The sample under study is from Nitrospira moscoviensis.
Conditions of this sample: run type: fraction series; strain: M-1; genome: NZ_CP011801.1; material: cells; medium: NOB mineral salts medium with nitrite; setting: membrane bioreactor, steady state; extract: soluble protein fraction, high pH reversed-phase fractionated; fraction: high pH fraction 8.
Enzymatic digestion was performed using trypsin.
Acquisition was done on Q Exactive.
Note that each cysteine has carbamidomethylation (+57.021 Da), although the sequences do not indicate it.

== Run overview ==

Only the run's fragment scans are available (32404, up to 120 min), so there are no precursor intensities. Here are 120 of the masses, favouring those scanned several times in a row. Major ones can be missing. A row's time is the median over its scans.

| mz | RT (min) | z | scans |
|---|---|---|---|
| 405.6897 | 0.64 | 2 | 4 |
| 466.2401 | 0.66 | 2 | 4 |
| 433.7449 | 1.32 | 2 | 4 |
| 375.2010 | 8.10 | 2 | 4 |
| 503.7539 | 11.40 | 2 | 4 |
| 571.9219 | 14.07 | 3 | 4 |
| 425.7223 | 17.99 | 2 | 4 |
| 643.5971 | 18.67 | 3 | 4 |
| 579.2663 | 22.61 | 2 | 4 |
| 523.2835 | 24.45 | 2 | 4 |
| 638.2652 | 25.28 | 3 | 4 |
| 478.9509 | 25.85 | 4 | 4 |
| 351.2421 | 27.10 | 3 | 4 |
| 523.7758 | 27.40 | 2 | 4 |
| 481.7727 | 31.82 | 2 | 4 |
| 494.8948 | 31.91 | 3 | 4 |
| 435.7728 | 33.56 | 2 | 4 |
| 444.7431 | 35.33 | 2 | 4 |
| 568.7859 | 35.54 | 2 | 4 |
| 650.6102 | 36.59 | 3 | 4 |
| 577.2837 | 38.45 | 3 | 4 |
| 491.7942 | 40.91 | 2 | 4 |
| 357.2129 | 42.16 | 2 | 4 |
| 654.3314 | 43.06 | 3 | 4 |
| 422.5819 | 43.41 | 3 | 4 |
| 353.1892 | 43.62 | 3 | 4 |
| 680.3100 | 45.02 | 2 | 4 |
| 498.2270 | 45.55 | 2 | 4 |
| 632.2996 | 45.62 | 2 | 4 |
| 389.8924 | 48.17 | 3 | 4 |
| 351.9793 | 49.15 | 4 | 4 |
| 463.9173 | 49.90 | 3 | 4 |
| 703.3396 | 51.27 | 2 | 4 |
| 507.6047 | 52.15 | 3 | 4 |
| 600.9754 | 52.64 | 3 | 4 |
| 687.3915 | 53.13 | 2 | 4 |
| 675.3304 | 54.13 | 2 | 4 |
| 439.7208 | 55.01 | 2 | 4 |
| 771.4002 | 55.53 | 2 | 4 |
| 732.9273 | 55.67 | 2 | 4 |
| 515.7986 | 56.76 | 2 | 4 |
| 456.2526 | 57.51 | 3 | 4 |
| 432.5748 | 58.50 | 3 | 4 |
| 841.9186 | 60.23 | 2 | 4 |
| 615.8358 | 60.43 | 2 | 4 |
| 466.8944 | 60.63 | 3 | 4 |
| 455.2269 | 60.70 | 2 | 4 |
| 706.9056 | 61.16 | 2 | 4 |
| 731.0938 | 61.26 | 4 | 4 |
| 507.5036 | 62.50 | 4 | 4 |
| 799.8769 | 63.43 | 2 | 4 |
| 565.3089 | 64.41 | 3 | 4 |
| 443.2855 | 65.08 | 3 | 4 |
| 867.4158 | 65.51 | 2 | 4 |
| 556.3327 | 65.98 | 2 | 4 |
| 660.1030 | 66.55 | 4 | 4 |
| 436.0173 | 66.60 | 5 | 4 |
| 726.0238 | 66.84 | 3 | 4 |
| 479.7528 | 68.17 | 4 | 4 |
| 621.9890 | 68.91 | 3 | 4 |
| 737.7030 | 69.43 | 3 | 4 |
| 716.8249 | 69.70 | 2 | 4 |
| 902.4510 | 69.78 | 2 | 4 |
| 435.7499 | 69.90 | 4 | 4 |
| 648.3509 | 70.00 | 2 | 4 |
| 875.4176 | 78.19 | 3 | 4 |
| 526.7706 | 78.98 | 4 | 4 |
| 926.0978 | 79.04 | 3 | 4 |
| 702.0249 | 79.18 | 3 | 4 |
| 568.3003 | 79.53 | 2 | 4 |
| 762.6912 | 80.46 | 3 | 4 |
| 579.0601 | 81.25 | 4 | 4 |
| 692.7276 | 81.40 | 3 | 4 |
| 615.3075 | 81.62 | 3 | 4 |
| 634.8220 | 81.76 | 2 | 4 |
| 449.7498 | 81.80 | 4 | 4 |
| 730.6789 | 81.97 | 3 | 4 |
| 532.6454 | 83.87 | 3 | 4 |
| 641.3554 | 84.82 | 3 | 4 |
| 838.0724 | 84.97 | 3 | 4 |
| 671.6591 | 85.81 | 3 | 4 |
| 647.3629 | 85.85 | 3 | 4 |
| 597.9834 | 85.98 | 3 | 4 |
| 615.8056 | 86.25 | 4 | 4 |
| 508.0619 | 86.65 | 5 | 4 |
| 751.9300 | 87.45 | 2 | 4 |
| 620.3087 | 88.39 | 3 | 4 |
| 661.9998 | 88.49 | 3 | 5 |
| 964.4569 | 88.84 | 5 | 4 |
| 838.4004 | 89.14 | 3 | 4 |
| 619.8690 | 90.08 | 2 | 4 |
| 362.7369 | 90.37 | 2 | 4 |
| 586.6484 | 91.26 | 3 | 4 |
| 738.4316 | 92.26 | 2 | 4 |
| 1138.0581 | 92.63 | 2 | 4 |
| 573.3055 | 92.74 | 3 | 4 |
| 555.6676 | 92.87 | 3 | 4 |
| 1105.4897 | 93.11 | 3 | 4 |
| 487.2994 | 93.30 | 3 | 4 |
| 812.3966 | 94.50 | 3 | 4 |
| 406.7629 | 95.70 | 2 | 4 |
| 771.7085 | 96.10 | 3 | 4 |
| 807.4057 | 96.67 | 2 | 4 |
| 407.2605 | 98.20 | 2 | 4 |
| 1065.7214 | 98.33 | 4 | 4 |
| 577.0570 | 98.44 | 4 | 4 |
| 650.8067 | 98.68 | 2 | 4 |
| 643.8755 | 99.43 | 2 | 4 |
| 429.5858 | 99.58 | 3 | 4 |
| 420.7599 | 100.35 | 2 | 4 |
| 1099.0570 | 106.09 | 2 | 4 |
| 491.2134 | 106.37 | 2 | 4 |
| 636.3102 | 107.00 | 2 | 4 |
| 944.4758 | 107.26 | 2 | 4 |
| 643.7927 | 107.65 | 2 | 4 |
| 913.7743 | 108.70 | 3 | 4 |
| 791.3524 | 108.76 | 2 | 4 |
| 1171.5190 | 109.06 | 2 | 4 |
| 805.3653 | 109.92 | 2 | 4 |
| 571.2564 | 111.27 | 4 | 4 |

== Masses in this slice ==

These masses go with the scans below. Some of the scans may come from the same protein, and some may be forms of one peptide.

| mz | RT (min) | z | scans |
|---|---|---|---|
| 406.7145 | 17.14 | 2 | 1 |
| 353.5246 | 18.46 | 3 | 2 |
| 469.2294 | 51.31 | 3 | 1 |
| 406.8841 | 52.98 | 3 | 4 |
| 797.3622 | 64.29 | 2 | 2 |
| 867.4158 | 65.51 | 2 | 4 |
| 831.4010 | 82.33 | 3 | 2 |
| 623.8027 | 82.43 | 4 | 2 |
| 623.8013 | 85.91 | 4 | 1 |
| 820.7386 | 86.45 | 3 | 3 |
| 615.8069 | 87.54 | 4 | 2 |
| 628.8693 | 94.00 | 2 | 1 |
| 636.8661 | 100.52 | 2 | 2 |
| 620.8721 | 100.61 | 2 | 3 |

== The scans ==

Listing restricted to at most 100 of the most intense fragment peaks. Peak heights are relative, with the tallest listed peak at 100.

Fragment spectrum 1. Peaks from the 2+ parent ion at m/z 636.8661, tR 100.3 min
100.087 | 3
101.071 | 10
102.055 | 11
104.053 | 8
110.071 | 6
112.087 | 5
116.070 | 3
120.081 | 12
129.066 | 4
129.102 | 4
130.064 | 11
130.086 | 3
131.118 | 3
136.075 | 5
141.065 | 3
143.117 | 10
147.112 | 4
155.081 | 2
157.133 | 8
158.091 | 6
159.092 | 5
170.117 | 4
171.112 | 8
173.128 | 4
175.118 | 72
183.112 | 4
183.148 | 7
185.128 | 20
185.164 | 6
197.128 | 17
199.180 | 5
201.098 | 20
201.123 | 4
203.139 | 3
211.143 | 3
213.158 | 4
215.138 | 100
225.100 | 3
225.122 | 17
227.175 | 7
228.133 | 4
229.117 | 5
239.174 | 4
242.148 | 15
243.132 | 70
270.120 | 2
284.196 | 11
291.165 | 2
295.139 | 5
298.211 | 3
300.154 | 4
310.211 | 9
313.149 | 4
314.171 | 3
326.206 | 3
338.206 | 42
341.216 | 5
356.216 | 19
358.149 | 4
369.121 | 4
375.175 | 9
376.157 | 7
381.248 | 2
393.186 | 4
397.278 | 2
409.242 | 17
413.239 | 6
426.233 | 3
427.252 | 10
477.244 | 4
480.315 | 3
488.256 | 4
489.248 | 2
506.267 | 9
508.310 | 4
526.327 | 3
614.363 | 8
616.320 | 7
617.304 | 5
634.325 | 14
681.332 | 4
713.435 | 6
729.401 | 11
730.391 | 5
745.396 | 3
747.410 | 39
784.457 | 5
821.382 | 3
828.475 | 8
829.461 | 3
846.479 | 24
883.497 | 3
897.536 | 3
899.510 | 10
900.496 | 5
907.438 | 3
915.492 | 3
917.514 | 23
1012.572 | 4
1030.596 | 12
Ions assigned: 175.118 (y_1+), 393.186 (y_2+), 506.267 (y_3+), 634.325 (y_4+), 747.410 (y_5+), 846.479 (y_6+), 917.514 (y_7+), 1030.596 (y_8+), 243.132 (b_2+), 356.216 (b_3+), 427.252 (b_4+), 158.091 (y_1-NH3+), 375.175 (y_2-H2O+), 376.157 (y_2-NH3+), 488.256 (y_3-H2O+), 489.248 (y_3-NH3+), 616.320 (y_4-H2O+), 617.304 (y_4-NH3+), 900.496 (y_7-NH3+), 225.122 (b_2-H2O+), 338.206 (b_3-H2O+), 409.242 (b_4-H2O+), 508.310 (b_5-H2O+), 102.055 (a_1+), 215.138 (a_2+), 143.117 (internal-AV-CO), 157.133 (internal-LA-CO), 171.112 (internal-AV), 185.128 (internal-LA), 185.164 (internal-VL-CO), 199.180 (internal-LL-CO), 213.158 (internal-VL), 227.175 (internal-LL), 242.148 (internal-LQ), 284.196 (internal-LAV), 298.211 (internal-LLA), 341.216 (internal-VLQ), 397.278 (internal-LLAV), 101.071 (imm(Q)), 112.087 (imm(R-NH3)), 159.092 (imm(W))
Call: ELLAVLQLW[+31.9898]R
ID confidence: probable, 90%
Could also be: -
From: Putative Nitrite oxidoreductase, beta subunit (NITMOv2_4533, A0A0K2GJX9)

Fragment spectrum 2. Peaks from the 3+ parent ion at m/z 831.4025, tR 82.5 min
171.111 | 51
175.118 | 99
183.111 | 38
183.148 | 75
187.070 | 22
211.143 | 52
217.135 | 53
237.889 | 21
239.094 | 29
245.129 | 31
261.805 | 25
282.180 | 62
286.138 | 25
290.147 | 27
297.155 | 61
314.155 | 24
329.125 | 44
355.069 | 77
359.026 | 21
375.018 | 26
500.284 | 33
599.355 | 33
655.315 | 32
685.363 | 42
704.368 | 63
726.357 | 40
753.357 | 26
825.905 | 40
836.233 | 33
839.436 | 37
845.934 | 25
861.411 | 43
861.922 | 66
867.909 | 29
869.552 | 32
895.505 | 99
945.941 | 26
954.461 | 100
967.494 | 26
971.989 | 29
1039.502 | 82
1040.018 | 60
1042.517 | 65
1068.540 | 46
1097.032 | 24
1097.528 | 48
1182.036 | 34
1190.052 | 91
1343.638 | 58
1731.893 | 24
Ions assigned: 175.118 (y_1+), 685.363 (y_5+), 895.505 (y_7+), 825.905 (y_12++), 861.411 (y_13++), 954.461 (y_14++), 1039.502 (y_16++), 1097.032 (y_17++), 1190.052 (y_19++), 171.111 (b_2+), 945.941 (y_14-NH3++), 753.357 (b_7-H2O+), 286.138 (internal-DGL), 1097.528 (y_17++ isotope)
Call: IGEDGLWAEDRW[+31.9898]HPLYYAIR
ID confidence: likely, 80%
Could also be: -
From: Putative Nitrite oxidoreductase, beta subunit (NITMOv2_4533, A0A0K2GJX9), if the peptide is right

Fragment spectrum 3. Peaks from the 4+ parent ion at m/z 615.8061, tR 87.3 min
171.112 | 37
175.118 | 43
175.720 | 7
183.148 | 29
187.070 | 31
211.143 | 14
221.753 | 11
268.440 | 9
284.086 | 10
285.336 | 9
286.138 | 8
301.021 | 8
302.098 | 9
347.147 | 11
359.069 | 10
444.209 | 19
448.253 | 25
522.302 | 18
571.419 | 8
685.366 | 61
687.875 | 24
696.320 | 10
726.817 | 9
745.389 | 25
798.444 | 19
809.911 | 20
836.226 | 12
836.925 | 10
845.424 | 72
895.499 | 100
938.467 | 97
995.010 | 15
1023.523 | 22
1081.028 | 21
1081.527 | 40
Ions assigned: 175.118 (y_1+), 522.302 (y_4+), 685.366 (y_5+), 798.444 (y_6+), 895.499 (y_7+), 448.253 (y_7++), 687.875 (y_10++), 745.389 (y_11++), 809.911 (y_12++), 845.424 (y_13++), 938.467 (y_14++), 995.010 (y_15++), 1023.523 (y_16++), 1081.028 (y_17++), 171.112 (b_2+), 836.925 (y_13-NH3++), 183.148 (internal-PL-CO), 187.070 (internal-GE), 211.143 (internal-PL), 284.086 (internal-GED-H2O), 286.138 (internal-DGL), 302.098 (internal-GED), 1081.527 (y_17++ isotope)
Call: IGEDGLWAEDRWHPLYYAIR
ID confidence: confident, 99%
Could also be: -
From: Putative Nitrite oxidoreductase, beta subunit (NITMOv2_4533, A0A0K2GJX9)

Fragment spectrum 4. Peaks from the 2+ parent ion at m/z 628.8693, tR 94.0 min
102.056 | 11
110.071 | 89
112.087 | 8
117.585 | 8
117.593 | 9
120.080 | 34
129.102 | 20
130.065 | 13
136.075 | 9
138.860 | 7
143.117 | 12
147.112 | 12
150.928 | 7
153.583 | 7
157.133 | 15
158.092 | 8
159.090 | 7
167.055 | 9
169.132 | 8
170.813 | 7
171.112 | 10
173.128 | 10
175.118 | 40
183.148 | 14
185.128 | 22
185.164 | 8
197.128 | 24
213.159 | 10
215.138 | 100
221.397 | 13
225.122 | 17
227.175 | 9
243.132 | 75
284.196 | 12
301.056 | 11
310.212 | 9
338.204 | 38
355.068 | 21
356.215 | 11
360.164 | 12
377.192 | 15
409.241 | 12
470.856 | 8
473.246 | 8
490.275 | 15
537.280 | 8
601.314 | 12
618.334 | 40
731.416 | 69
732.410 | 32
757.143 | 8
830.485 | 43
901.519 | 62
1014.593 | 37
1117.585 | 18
Against scan 1, this peptide measures about 15.99 Da lighter. The peaks in common include scan 1's b_2+, b_3+ and y_1+. Shifted by that mass: that scan's y_2+ to 377.192, y_3+ to 490.275, y_4+ to 618.334, y_5+ to 731.416, y_6+ to 830.485.
Ions assigned: 175.118 (y_1+), 377.192 (y_2+), 490.275 (y_3+), 618.334 (y_4+), 731.416 (y_5+), 830.485 (y_6+), 901.519 (y_7+), 243.132 (b_2+), 356.215 (b_3+), 158.092 (y_1-NH3+), 360.164 (y_2-NH3+), 473.246 (y_3-NH3+), 225.122 (b_2-H2O+), 338.204 (b_3-H2O+), 409.241 (b_4-H2O+), 102.056 (a_1+), 215.138 (a_2+), 143.117 (internal-AV-CO), 157.133 (internal-LA-CO), 171.112 (internal-AV), 185.128 (internal-LA), 185.164 (internal-VL-CO), 213.159 (internal-VL), 227.175 (internal-LL), 284.196 (internal-LAV), 112.087 (imm(R-NH3)), 159.090 (imm(W))
Call: ELLAVLQLW[+15.9949]R
ID confidence: probable, 90%
Could also be: -
From: Putative Nitrite oxidoreductase, beta subunit (NITMOv2_4533, A0A0K2GJX9)

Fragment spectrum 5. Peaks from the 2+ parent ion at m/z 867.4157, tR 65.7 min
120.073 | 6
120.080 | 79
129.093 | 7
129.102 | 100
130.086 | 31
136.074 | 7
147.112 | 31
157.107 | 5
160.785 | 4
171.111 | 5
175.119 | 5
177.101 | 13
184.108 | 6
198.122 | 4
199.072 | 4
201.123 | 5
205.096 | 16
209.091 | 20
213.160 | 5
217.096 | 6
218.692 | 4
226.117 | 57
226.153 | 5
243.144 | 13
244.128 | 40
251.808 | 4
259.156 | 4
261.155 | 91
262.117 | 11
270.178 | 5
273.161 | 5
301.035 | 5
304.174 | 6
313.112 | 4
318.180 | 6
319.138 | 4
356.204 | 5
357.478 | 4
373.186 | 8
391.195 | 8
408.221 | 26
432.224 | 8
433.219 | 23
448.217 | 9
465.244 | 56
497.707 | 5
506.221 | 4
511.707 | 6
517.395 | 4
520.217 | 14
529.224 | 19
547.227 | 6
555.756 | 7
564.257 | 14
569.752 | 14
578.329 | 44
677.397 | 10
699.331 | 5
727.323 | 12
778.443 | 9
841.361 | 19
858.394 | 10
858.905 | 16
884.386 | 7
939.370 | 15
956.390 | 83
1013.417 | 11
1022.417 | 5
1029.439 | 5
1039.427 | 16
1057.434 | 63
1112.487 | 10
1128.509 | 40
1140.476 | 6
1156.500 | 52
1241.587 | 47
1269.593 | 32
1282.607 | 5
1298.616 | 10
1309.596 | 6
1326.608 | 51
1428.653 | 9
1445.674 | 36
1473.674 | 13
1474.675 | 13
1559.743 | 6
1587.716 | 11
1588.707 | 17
Ions assigned: 147.112 (y_1+), 261.155 (y_2+), 408.221 (y_3+), 465.244 (y_4+), 578.329 (y_5+), 677.397 (y_6+), 778.443 (y_7+), 304.174 (b_2+), 433.219 (b_3+), 564.257 (b_4+), 727.323 (b_5+), 841.361 (b_6+), 956.390 (b_7+), 1057.434 (b_8+), 529.224 (b_8++), 1156.500 (b_9+), 1269.593 (b_10+), 1326.608 (b_11+), 1473.674 (b_12+), 1587.716 (b_13+), 129.102 (y_1-H2O+), 130.086 (y_1-NH3+), 243.144 (y_2-H2O+), 244.128 (y_2-NH3+), 391.195 (y_3-NH3+), 448.217 (y_4-NH3+), 547.227 (b_4-NH3+), 939.370 (b_7-NH3+), 1039.427 (b_8-H2O+), 520.217 (b_8-H2O++), 569.752 (b_9-H2O++), 1309.596 (b_11-NH3+), 1029.439 (a_8+), 1128.509 (a_9+), 1241.587 (a_10+), 1298.616 (a_11+), 1445.674 (a_12+), 858.905 (p-NH3++), 171.111 (internal-LG), 177.101 (internal-GF-CO), 201.123 (internal-TV), 205.096 (internal-GF), 213.160 (internal-VL), 262.117 (internal-FN), 270.178 (internal-VLG), 318.180 (internal-LGF), 319.138 (internal-GFN), 432.224 (internal-LGFN), 120.080 (imm(F)), 136.074 (imm(Y)), 1474.675 (b_12+ isotope), 1588.707 (b_13+ isotope)
Call: RFEMYNDTVLGFNK
ID confidence: confident, 99%
Could also be: -
From: Putative Nitrite oxidoreductase, beta subunit (NITMOv2_4533, A0A0K2GJX9)

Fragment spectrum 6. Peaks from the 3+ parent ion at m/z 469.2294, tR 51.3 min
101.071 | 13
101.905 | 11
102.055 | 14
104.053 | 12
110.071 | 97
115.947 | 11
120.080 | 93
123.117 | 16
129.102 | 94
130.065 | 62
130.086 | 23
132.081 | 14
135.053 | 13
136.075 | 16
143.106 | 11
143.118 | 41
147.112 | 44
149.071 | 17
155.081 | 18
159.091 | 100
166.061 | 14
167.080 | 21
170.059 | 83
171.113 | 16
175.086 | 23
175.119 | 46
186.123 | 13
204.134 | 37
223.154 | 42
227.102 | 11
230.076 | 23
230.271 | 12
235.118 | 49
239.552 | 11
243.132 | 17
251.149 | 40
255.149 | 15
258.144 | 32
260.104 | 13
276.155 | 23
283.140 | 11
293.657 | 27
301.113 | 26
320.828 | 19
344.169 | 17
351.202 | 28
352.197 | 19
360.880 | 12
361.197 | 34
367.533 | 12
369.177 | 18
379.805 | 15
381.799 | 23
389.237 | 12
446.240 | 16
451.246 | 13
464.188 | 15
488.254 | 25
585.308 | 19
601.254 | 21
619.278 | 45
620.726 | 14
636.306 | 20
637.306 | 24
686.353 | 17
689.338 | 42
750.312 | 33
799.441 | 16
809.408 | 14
Ions assigned: 147.112 (y_1+), 276.155 (y_2+), 389.237 (y_3+), 689.338 (y_6+), 260.104 (b_2+), 464.188 (b_4+), 129.102 (y_1-H2O+), 130.086 (y_1-NH3+), 258.144 (y_2-H2O+), 130.065 (y_2-NH3++), 601.254 (b_6-NH3+), 101.071 (a_1+), 102.055 (imm(E)), 104.053 (imm(M)), 120.080 (imm(F))
Call: QMFGPGVDNAIEK
ID confidence: confident, 99%
Could also be: -
From: Putative Nitrite oxidoreductase, beta subunit (NITMOv2_4533, A0A0K2GJX9)

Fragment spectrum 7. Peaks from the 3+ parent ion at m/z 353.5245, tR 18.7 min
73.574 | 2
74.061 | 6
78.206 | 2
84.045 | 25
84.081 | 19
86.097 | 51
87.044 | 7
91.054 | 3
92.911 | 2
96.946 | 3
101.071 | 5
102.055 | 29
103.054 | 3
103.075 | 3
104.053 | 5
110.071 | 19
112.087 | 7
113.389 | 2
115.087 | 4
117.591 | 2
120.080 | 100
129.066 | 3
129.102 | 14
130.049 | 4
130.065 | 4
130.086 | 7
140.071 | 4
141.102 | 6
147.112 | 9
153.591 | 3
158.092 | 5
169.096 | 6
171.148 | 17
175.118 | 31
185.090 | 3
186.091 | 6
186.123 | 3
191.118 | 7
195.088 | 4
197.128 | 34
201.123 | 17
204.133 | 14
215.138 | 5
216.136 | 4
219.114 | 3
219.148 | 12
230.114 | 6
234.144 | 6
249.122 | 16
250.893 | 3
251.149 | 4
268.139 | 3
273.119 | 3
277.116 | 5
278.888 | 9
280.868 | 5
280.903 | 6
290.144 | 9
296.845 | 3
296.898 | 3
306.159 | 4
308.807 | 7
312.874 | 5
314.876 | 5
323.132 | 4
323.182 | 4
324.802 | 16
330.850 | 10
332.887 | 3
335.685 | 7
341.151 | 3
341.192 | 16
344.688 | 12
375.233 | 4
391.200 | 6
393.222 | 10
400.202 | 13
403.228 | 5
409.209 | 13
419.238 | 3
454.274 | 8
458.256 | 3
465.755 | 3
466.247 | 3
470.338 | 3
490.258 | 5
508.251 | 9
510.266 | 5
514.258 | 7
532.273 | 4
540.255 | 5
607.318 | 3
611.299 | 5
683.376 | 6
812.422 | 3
Ions assigned: 147.112 (y_1+), 74.061 (y_1++), 204.133 (y_2+), 341.192 (y_3+), 454.274 (y_4+), 683.376 (y_6+), 812.422 (y_7+), 129.102 (y_1-H2O+), 130.086 (y_1-NH3+), 186.123 (y_2-H2O+), 323.182 (y_3-H2O+), 219.148 (a_2+), 84.045 (imm(E-H2O)), 84.081 (imm(K-NH3)), 86.097 (imm(L/I)), 101.071 (imm(Q)), 102.055 (imm(E)), 110.071 (imm(H)), 120.080 (imm(F))
Call: VFETQIHGK
ID confidence: confident, 99%
Could also be: -
From: Putative Nitrite oxidoreductase, beta subunit (NITMOv2_4533, A0A0K2GJX9)

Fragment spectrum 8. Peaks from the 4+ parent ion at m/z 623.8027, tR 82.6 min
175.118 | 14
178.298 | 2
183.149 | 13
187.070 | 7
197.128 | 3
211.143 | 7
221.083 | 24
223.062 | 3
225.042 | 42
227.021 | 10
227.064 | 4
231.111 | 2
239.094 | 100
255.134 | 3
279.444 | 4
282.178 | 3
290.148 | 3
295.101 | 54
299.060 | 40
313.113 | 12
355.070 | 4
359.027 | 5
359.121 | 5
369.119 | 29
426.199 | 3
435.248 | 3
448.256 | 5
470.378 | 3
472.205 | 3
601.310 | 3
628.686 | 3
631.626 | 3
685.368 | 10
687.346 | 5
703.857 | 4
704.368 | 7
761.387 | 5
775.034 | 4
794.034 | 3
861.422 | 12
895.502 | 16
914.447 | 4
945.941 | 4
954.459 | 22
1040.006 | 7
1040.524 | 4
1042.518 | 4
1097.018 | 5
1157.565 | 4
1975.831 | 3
Ions assigned: 175.118 (y_1+), 685.368 (y_5+), 895.502 (y_7+), 448.256 (y_7++), 703.857 (y_10++), 761.387 (y_11++), 861.422 (y_13++), 954.459 (y_14++), 1097.018 (y_17++), 472.205 (b_5+), 945.941 (y_14-NH3++)
Call: IGEDGLWAEDRW[+31.9898]HPLYYAIR
ID confidence: possible, 40%
Could also be: -
From: Putative Nitrite oxidoreductase, beta subunit (NITMOv2_4533, A0A0K2GJX9), if the peptide is right

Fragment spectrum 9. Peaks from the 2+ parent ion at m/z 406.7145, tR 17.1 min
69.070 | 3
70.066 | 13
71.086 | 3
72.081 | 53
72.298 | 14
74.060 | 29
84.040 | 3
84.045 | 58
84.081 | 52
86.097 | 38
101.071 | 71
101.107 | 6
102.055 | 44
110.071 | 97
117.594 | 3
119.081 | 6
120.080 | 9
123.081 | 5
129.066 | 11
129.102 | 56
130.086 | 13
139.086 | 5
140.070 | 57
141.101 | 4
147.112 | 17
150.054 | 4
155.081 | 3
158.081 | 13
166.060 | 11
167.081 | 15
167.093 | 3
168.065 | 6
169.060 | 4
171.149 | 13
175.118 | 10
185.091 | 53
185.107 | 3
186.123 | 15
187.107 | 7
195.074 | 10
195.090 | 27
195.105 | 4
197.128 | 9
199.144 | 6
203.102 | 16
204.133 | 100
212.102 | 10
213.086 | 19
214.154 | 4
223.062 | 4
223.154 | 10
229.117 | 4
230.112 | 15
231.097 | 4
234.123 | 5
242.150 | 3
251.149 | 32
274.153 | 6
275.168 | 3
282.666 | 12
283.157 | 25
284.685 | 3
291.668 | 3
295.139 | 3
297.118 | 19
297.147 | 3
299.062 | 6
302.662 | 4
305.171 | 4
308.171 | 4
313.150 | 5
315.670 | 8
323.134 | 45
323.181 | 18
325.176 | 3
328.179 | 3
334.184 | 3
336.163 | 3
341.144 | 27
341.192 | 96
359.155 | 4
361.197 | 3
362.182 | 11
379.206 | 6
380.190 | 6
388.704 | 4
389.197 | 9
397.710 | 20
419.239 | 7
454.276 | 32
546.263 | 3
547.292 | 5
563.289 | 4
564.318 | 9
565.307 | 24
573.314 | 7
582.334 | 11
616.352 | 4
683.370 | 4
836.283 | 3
Relative to scan 7, the neutral mass is about 246.14 Da lighter. Recurring here: scan 7's y_1+, y_2+, y_3+ and y_4+.
Ions assigned: 147.112 (y_1+), 204.133 (y_2+), 341.192 (y_3+), 454.276 (y_4+), 582.334 (y_5+), 291.668 (y_5++), 231.097 (b_2+), 359.155 (b_3+), 129.102 (y_1-H2O+), 130.086 (y_1-NH3+), 186.123 (y_2-H2O+), 187.107 (y_2-NH3+), 323.181 (y_3-H2O+), 565.307 (y_5-NH3+), 283.157 (y_5-NH3++), 213.086 (b_2-H2O+), 341.144 (b_3-H2O+), 102.055 (a_1+), 203.102 (a_2+), 397.710 (p-H2O++), 308.171 (internal-IHG), 379.206 (internal-QIH), 74.060 (imm(T)), 84.045 (imm(E-H2O)), 84.081 (imm(K-NH3)), 86.097 (imm(L/I)), 101.071 (imm(Q)), 101.107 (imm(K)), 110.071 (imm(H))
Call: ETQIHGK
ID confidence: confident, 99%
Could also be: -
From: Putative Nitrite oxidoreductase, beta subunit (NITMOv2_4533, A0A0K2GJX9)

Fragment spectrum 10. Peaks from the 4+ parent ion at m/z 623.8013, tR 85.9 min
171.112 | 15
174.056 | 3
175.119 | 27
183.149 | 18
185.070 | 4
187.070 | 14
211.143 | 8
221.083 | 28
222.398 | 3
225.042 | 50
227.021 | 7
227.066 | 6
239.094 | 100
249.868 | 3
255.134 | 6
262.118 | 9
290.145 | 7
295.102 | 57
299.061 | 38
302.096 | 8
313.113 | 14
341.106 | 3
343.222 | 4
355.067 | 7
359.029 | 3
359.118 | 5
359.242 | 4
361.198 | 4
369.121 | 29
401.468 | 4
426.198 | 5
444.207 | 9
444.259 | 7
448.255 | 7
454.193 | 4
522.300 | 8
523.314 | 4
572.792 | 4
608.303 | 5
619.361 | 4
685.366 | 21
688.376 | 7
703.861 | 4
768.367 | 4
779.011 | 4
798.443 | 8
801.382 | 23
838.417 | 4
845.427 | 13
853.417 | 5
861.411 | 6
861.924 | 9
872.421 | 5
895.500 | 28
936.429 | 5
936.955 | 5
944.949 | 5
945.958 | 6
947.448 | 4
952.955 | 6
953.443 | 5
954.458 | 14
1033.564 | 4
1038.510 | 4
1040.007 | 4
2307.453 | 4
Ions assigned: 175.119 (y_1+), 359.242 (y_3+), 522.300 (y_4+), 685.366 (y_5+), 798.443 (y_6+), 895.500 (y_7+), 448.255 (y_7++), 703.861 (y_10++), 861.411 (y_13++), 954.458 (y_14++), 171.112 (b_2+), 945.958 (y_14-NH3++), 454.193 (b_5-H2O+), 953.443 (b_9-H2O+), 302.096 (internal-GED), 359.118 (internal-GEDG), 608.303 (internal-PLYYA)
Call: IGEDGLWAEDRW[+31.9898]HPLYYAIR
ID confidence: possible, 50%
Could also be: IGEDGLW[+31.9898]AEDRWHPLYYAIR (possible, 40%)
From: Putative Nitrite oxidoreductase, beta subunit (NITMOv2_4533, A0A0K2GJX9)

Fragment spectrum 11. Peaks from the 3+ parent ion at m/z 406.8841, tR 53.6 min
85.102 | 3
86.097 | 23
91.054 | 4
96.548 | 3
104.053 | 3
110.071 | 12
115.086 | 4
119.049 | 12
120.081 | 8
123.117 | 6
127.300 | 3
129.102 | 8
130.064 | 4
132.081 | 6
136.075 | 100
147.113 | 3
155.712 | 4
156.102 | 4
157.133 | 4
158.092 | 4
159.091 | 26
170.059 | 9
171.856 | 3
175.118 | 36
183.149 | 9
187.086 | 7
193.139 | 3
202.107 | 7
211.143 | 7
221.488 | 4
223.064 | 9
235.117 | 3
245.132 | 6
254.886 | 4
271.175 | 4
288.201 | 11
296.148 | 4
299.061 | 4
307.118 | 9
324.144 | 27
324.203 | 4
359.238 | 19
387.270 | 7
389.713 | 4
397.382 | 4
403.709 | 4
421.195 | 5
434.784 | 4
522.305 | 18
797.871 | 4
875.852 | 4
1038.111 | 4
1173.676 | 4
Ions assigned: 175.118 (y_1+), 288.201 (y_2+), 359.238 (y_3+), 522.305 (y_4+), 324.144 (b_2+), 421.195 (b_3+), 158.092 (y_1-NH3+), 271.175 (y_2-NH3+), 296.148 (a_2+), 183.149 (internal-PL-CO), 211.143 (internal-PL), 235.117 (internal-HP), 86.097 (imm(L/I)), 110.071 (imm(H)), 136.075 (imm(Y)), 159.091 (imm(W))
Call: WHPLYYAIR
ID confidence: confident, 99%
Could also be: -
From: Putative Nitrite oxidoreductase, beta subunit (NITMOv2_4533, A0A0K2GJX9)

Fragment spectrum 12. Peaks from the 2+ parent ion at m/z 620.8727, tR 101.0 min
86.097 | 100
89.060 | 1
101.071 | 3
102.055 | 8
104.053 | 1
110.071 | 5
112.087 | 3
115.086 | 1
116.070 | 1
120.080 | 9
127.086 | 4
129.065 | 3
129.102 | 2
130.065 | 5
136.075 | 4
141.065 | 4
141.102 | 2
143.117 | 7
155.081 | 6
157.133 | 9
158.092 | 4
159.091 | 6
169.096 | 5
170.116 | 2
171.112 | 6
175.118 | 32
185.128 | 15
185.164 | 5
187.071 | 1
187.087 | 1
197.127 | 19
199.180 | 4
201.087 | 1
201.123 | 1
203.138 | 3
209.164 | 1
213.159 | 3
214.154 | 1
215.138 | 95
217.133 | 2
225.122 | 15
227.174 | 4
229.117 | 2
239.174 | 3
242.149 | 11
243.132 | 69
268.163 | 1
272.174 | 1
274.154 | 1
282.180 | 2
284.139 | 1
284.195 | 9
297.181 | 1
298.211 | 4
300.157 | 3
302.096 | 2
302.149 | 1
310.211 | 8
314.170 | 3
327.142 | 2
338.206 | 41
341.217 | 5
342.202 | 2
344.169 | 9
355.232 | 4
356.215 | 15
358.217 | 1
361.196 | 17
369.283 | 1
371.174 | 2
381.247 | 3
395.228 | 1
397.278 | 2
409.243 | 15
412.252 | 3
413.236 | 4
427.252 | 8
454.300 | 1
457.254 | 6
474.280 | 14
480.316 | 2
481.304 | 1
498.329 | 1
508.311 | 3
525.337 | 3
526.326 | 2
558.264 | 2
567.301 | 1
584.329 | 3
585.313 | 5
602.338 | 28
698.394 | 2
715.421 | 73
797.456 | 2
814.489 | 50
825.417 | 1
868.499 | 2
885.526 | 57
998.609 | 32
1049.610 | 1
Against scan 4, this peptide measures about 15.99 Da lighter. Recurring here: scan 4's b_2+, b_3+ and y_1+. Moved by the same mass: that scan's y_2+ to 361.196, y_3+ to 474.280, y_4+ to 602.338, y_5+ to 715.421, y_6+ to 814.489.
Ions assigned: 175.118 (y_1+), 361.196 (y_2+), 474.280 (y_3+), 602.338 (y_4+), 715.421 (y_5+), 358.217 (y_5++), 814.489 (y_6+), 885.526 (y_7+), 998.609 (y_8+), 243.132 (b_2+), 356.215 (b_3+), 427.252 (b_4+), 158.092 (y_1-NH3+), 344.169 (y_2-NH3+), 457.254 (y_3-NH3+), 584.329 (y_4-H2O+), 585.313 (y_4-NH3+), 698.394 (y_5-NH3+), 797.456 (y_6-NH3+), 868.499 (y_7-NH3+), 225.122 (b_2-H2O+), 338.206 (b_3-H2O+), 409.243 (b_4-H2O+), 508.311 (b_5-H2O+), 102.055 (a_1+), 215.138 (a_2+), 143.117 (internal-AV-CO), 157.133 (internal-LA-CO), 171.112 (internal-AV), 185.128 (internal-LA), 185.164 (internal-VL-CO), 199.180 (internal-LL-CO), 213.159 (internal-VL), 214.154 (internal-LQ-CO), 227.174 (internal-LL), 242.149 (internal-LQ), 284.195 (internal-LAV), 298.211 (internal-LLA), 341.217 (internal-VLQ), 355.232 (internal-LQL), 397.278 (internal-LLAV), 412.252 (internal-AVLQ), 454.300 (internal-VLQL), 86.097 (imm(L/I)), 101.071 (imm(Q)), 112.087 (imm(R-NH3)), 159.091 (imm(W))
Call: ELLAVLQLWR
ID confidence: confident, 99%
Could also be: -
From: Putative Nitrite oxidoreductase, beta subunit (NITMOv2_4533, A0A0K2GJX9)

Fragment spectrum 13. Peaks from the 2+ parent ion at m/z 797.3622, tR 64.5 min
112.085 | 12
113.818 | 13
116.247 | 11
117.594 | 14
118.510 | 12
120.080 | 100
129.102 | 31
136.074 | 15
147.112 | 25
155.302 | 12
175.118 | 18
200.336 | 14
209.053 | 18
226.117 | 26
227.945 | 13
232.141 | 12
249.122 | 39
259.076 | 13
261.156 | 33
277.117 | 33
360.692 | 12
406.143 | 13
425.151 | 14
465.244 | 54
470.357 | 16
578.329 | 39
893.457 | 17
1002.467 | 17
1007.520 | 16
Relative to scan 5, this peptide measures about 140.11 Da lighter. The peaks in common include scan 5's y_1+, y_2+, y_4+ and y_5+.
Ions assigned: 147.112 (y_1+), 261.156 (y_2+), 465.244 (y_4+), 578.329 (y_5+), 893.457 (y_8+), 1007.520 (y_9+), 277.117 (b_2+), 129.102 (y_1-H2O+), 406.143 (b_3-H2O+), 249.122 (a_2+), 120.080 (imm(F)), 136.074 (imm(Y))
Call: FEM[+15.9949]YNDTVLGFNK
ID confidence: confident, 99%
Could also be: -
From: Putative Nitrite oxidoreductase, beta subunit (NITMOv2_4533, A0A0K2GJX9)

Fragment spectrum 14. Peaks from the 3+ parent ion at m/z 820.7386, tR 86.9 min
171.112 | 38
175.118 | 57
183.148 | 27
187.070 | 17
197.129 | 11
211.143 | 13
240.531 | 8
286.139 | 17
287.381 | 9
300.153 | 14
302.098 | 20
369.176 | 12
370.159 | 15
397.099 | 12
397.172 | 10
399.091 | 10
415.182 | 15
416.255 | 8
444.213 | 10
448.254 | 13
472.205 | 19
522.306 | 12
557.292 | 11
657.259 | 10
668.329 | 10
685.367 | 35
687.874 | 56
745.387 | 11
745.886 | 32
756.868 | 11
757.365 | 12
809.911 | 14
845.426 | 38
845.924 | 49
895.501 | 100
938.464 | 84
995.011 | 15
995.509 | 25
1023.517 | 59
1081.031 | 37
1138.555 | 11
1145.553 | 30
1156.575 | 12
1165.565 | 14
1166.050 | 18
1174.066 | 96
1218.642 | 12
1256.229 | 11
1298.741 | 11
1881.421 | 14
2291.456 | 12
Same neutral mass as scan 3, in a different charge state and at about the same time. Shared peaks include scan 3's y_10++, y_11++, y_12++, y_13++, y_14++, y_15++, y_16++ and y_17++.
Ions assigned: 175.118 (y_1+), 522.306 (y_4+), 685.367 (y_5+), 895.501 (y_7+), 448.254 (y_7++), 1218.642 (y_9+), 687.874 (y_10++), 745.387 (y_11++), 809.911 (y_12++), 845.426 (y_13++), 938.464 (y_14++), 995.011 (y_15++), 1023.517 (y_16++), 1081.031 (y_17++), 1145.553 (y_18++), 1174.066 (y_19++), 171.112 (b_2+), 300.153 (b_3+), 415.182 (b_4+), 472.205 (b_5+), 668.329 (y_5-NH3+), 1165.565 (y_19-NH3++), 397.172 (b_4-H2O+), 183.148 (internal-PL-CO), 187.070 (internal-GE), 211.143 (internal-PL), 286.139 (internal-DGL), 302.098 (internal-GED), 845.924 (y_13++ isotope), 995.509 (y_15++ isotope)
Call: IGEDGLWAEDRWHPLYYAIR
ID confidence: confident, 99%
Could also be: -
From: Putative Nitrite oxidoreductase, beta subunit (NITMOv2_4533, A0A0K2GJX9)

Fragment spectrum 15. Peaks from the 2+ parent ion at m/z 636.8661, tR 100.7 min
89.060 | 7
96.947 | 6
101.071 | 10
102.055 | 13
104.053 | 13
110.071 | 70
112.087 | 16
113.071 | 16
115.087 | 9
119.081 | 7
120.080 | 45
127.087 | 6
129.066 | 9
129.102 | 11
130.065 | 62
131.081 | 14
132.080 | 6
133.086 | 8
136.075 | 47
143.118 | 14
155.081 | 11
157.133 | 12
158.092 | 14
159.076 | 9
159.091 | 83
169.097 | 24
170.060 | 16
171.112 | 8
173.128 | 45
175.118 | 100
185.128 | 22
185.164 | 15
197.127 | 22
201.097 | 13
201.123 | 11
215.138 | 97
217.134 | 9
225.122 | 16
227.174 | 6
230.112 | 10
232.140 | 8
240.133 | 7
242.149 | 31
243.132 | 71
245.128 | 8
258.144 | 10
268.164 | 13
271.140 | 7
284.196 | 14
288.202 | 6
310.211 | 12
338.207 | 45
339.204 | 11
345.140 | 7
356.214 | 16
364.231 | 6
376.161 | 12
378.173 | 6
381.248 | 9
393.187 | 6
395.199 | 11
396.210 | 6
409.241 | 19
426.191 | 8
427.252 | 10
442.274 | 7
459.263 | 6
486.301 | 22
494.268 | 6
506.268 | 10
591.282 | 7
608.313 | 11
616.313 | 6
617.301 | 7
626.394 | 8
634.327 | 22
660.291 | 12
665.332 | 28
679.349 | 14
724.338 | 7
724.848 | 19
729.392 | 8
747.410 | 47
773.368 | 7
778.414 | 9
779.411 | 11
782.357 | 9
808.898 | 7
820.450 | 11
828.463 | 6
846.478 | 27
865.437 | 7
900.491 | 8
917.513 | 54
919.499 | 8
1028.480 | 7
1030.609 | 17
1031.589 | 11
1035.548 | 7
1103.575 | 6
Same precursor as scan 1 and at about the same time. Shared peaks include scan 1's y_1+, y_2+, y_3+, y_4+, y_5+, y_6+, y_7+ and y_8+.
Ions assigned: 175.118 (y_1+), 393.187 (y_2+), 506.268 (y_3+), 634.327 (y_4+), 747.410 (y_5+), 846.478 (y_6+), 917.513 (y_7+), 459.263 (y_7++), 1030.609 (y_8+), 243.132 (b_2+), 356.214 (b_3+), 427.252 (b_4+), 158.092 (y_1-NH3+), 376.161 (y_2-NH3+), 616.313 (y_4-H2O+), 617.301 (y_4-NH3+), 900.491 (y_7-NH3+), 225.122 (b_2-H2O+), 338.207 (b_3-H2O+), 409.241 (b_4-H2O+), 102.055 (a_1+), 215.138 (a_2+), 284.196 (internal-LAV), 101.071 (imm(Q)), 112.087 (imm(R-NH3)), 159.091 (imm(W))
Call: ELLAVLQLW[+31.9898]R
ID confidence: probable, 90%
Could also be: -
From: Putative Nitrite oxidoreductase, beta subunit (NITMOv2_4533, A0A0K2GJX9)

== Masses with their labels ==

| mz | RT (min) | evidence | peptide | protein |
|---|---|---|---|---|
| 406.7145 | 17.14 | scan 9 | ETQIHGK | Putative Nitrite oxidoreductase, beta subunit (A0A0K2GJX9) |
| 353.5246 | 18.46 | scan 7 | VFETQIHGK | Putative Nitrite oxidoreductase, beta subunit (A0A0K2GJX9) |
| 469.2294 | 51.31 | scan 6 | QMFGPGVDNAIEK | Putative Nitrite oxidoreductase, beta subunit (A0A0K2GJX9) |
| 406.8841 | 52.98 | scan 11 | WHPLYYAIR | Putative Nitrite oxidoreductase, beta subunit (A0A0K2GJX9) |
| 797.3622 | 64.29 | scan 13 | FEM[+15.9949]YNDTVLGFNK | Putative Nitrite oxidoreductase, beta subunit (A0A0K2GJX9) |
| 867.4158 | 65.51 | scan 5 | RFEMYNDTVLGFNK | Putative Nitrite oxidoreductase, beta subunit (A0A0K2GJX9) |
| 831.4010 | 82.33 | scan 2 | IGEDGLWAEDRW[+31.9898]HPLYYAIR (uncertain) | Putative Nitrite oxidoreductase, beta subunit (A0A0K2GJX9), if the peptide is right |
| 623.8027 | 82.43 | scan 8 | IGEDGLWAEDRW[+31.9898]HPLYYAIR (only a guess) | Putative Nitrite oxidoreductase, beta subunit (A0A0K2GJX9), if the peptide is right |
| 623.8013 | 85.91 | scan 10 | IGEDGLWAEDRW[+31.9898]HPLYYAIR (site uncertain) | Putative Nitrite oxidoreductase, beta subunit (A0A0K2GJX9) |
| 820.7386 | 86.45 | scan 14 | IGEDGLWAEDRWHPLYYAIR | Putative Nitrite oxidoreductase, beta subunit (A0A0K2GJX9) |
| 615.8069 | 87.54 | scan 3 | IGEDGLWAEDRWHPLYYAIR | Putative Nitrite oxidoreductase, beta subunit (A0A0K2GJX9) |
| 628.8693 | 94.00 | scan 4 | ELLAVLQLW[+15.9949]R | Putative Nitrite oxidoreductase, beta subunit (A0A0K2GJX9) |
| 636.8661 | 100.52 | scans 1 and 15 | ELLAVLQLW[+31.9898]R | Putative Nitrite oxidoreductase, beta subunit (A0A0K2GJX9) |
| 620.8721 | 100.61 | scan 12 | ELLAVLQLWR | Putative Nitrite oxidoreductase, beta subunit (A0A0K2GJX9) |

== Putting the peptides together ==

- Scans 1, 3, 4, 5, 6, 7, 9, 10, 11, 12, 13, 14 and 15: 8 peptides of Putative Nitrite oxidoreductase, beta subunit (NITMOv2_4533, A0A0K2GJX9). These scans cover residues 285-304, 337-349, 356-365 and 382-404 of its 429 residues. Scans 2 and 8 may belong here too.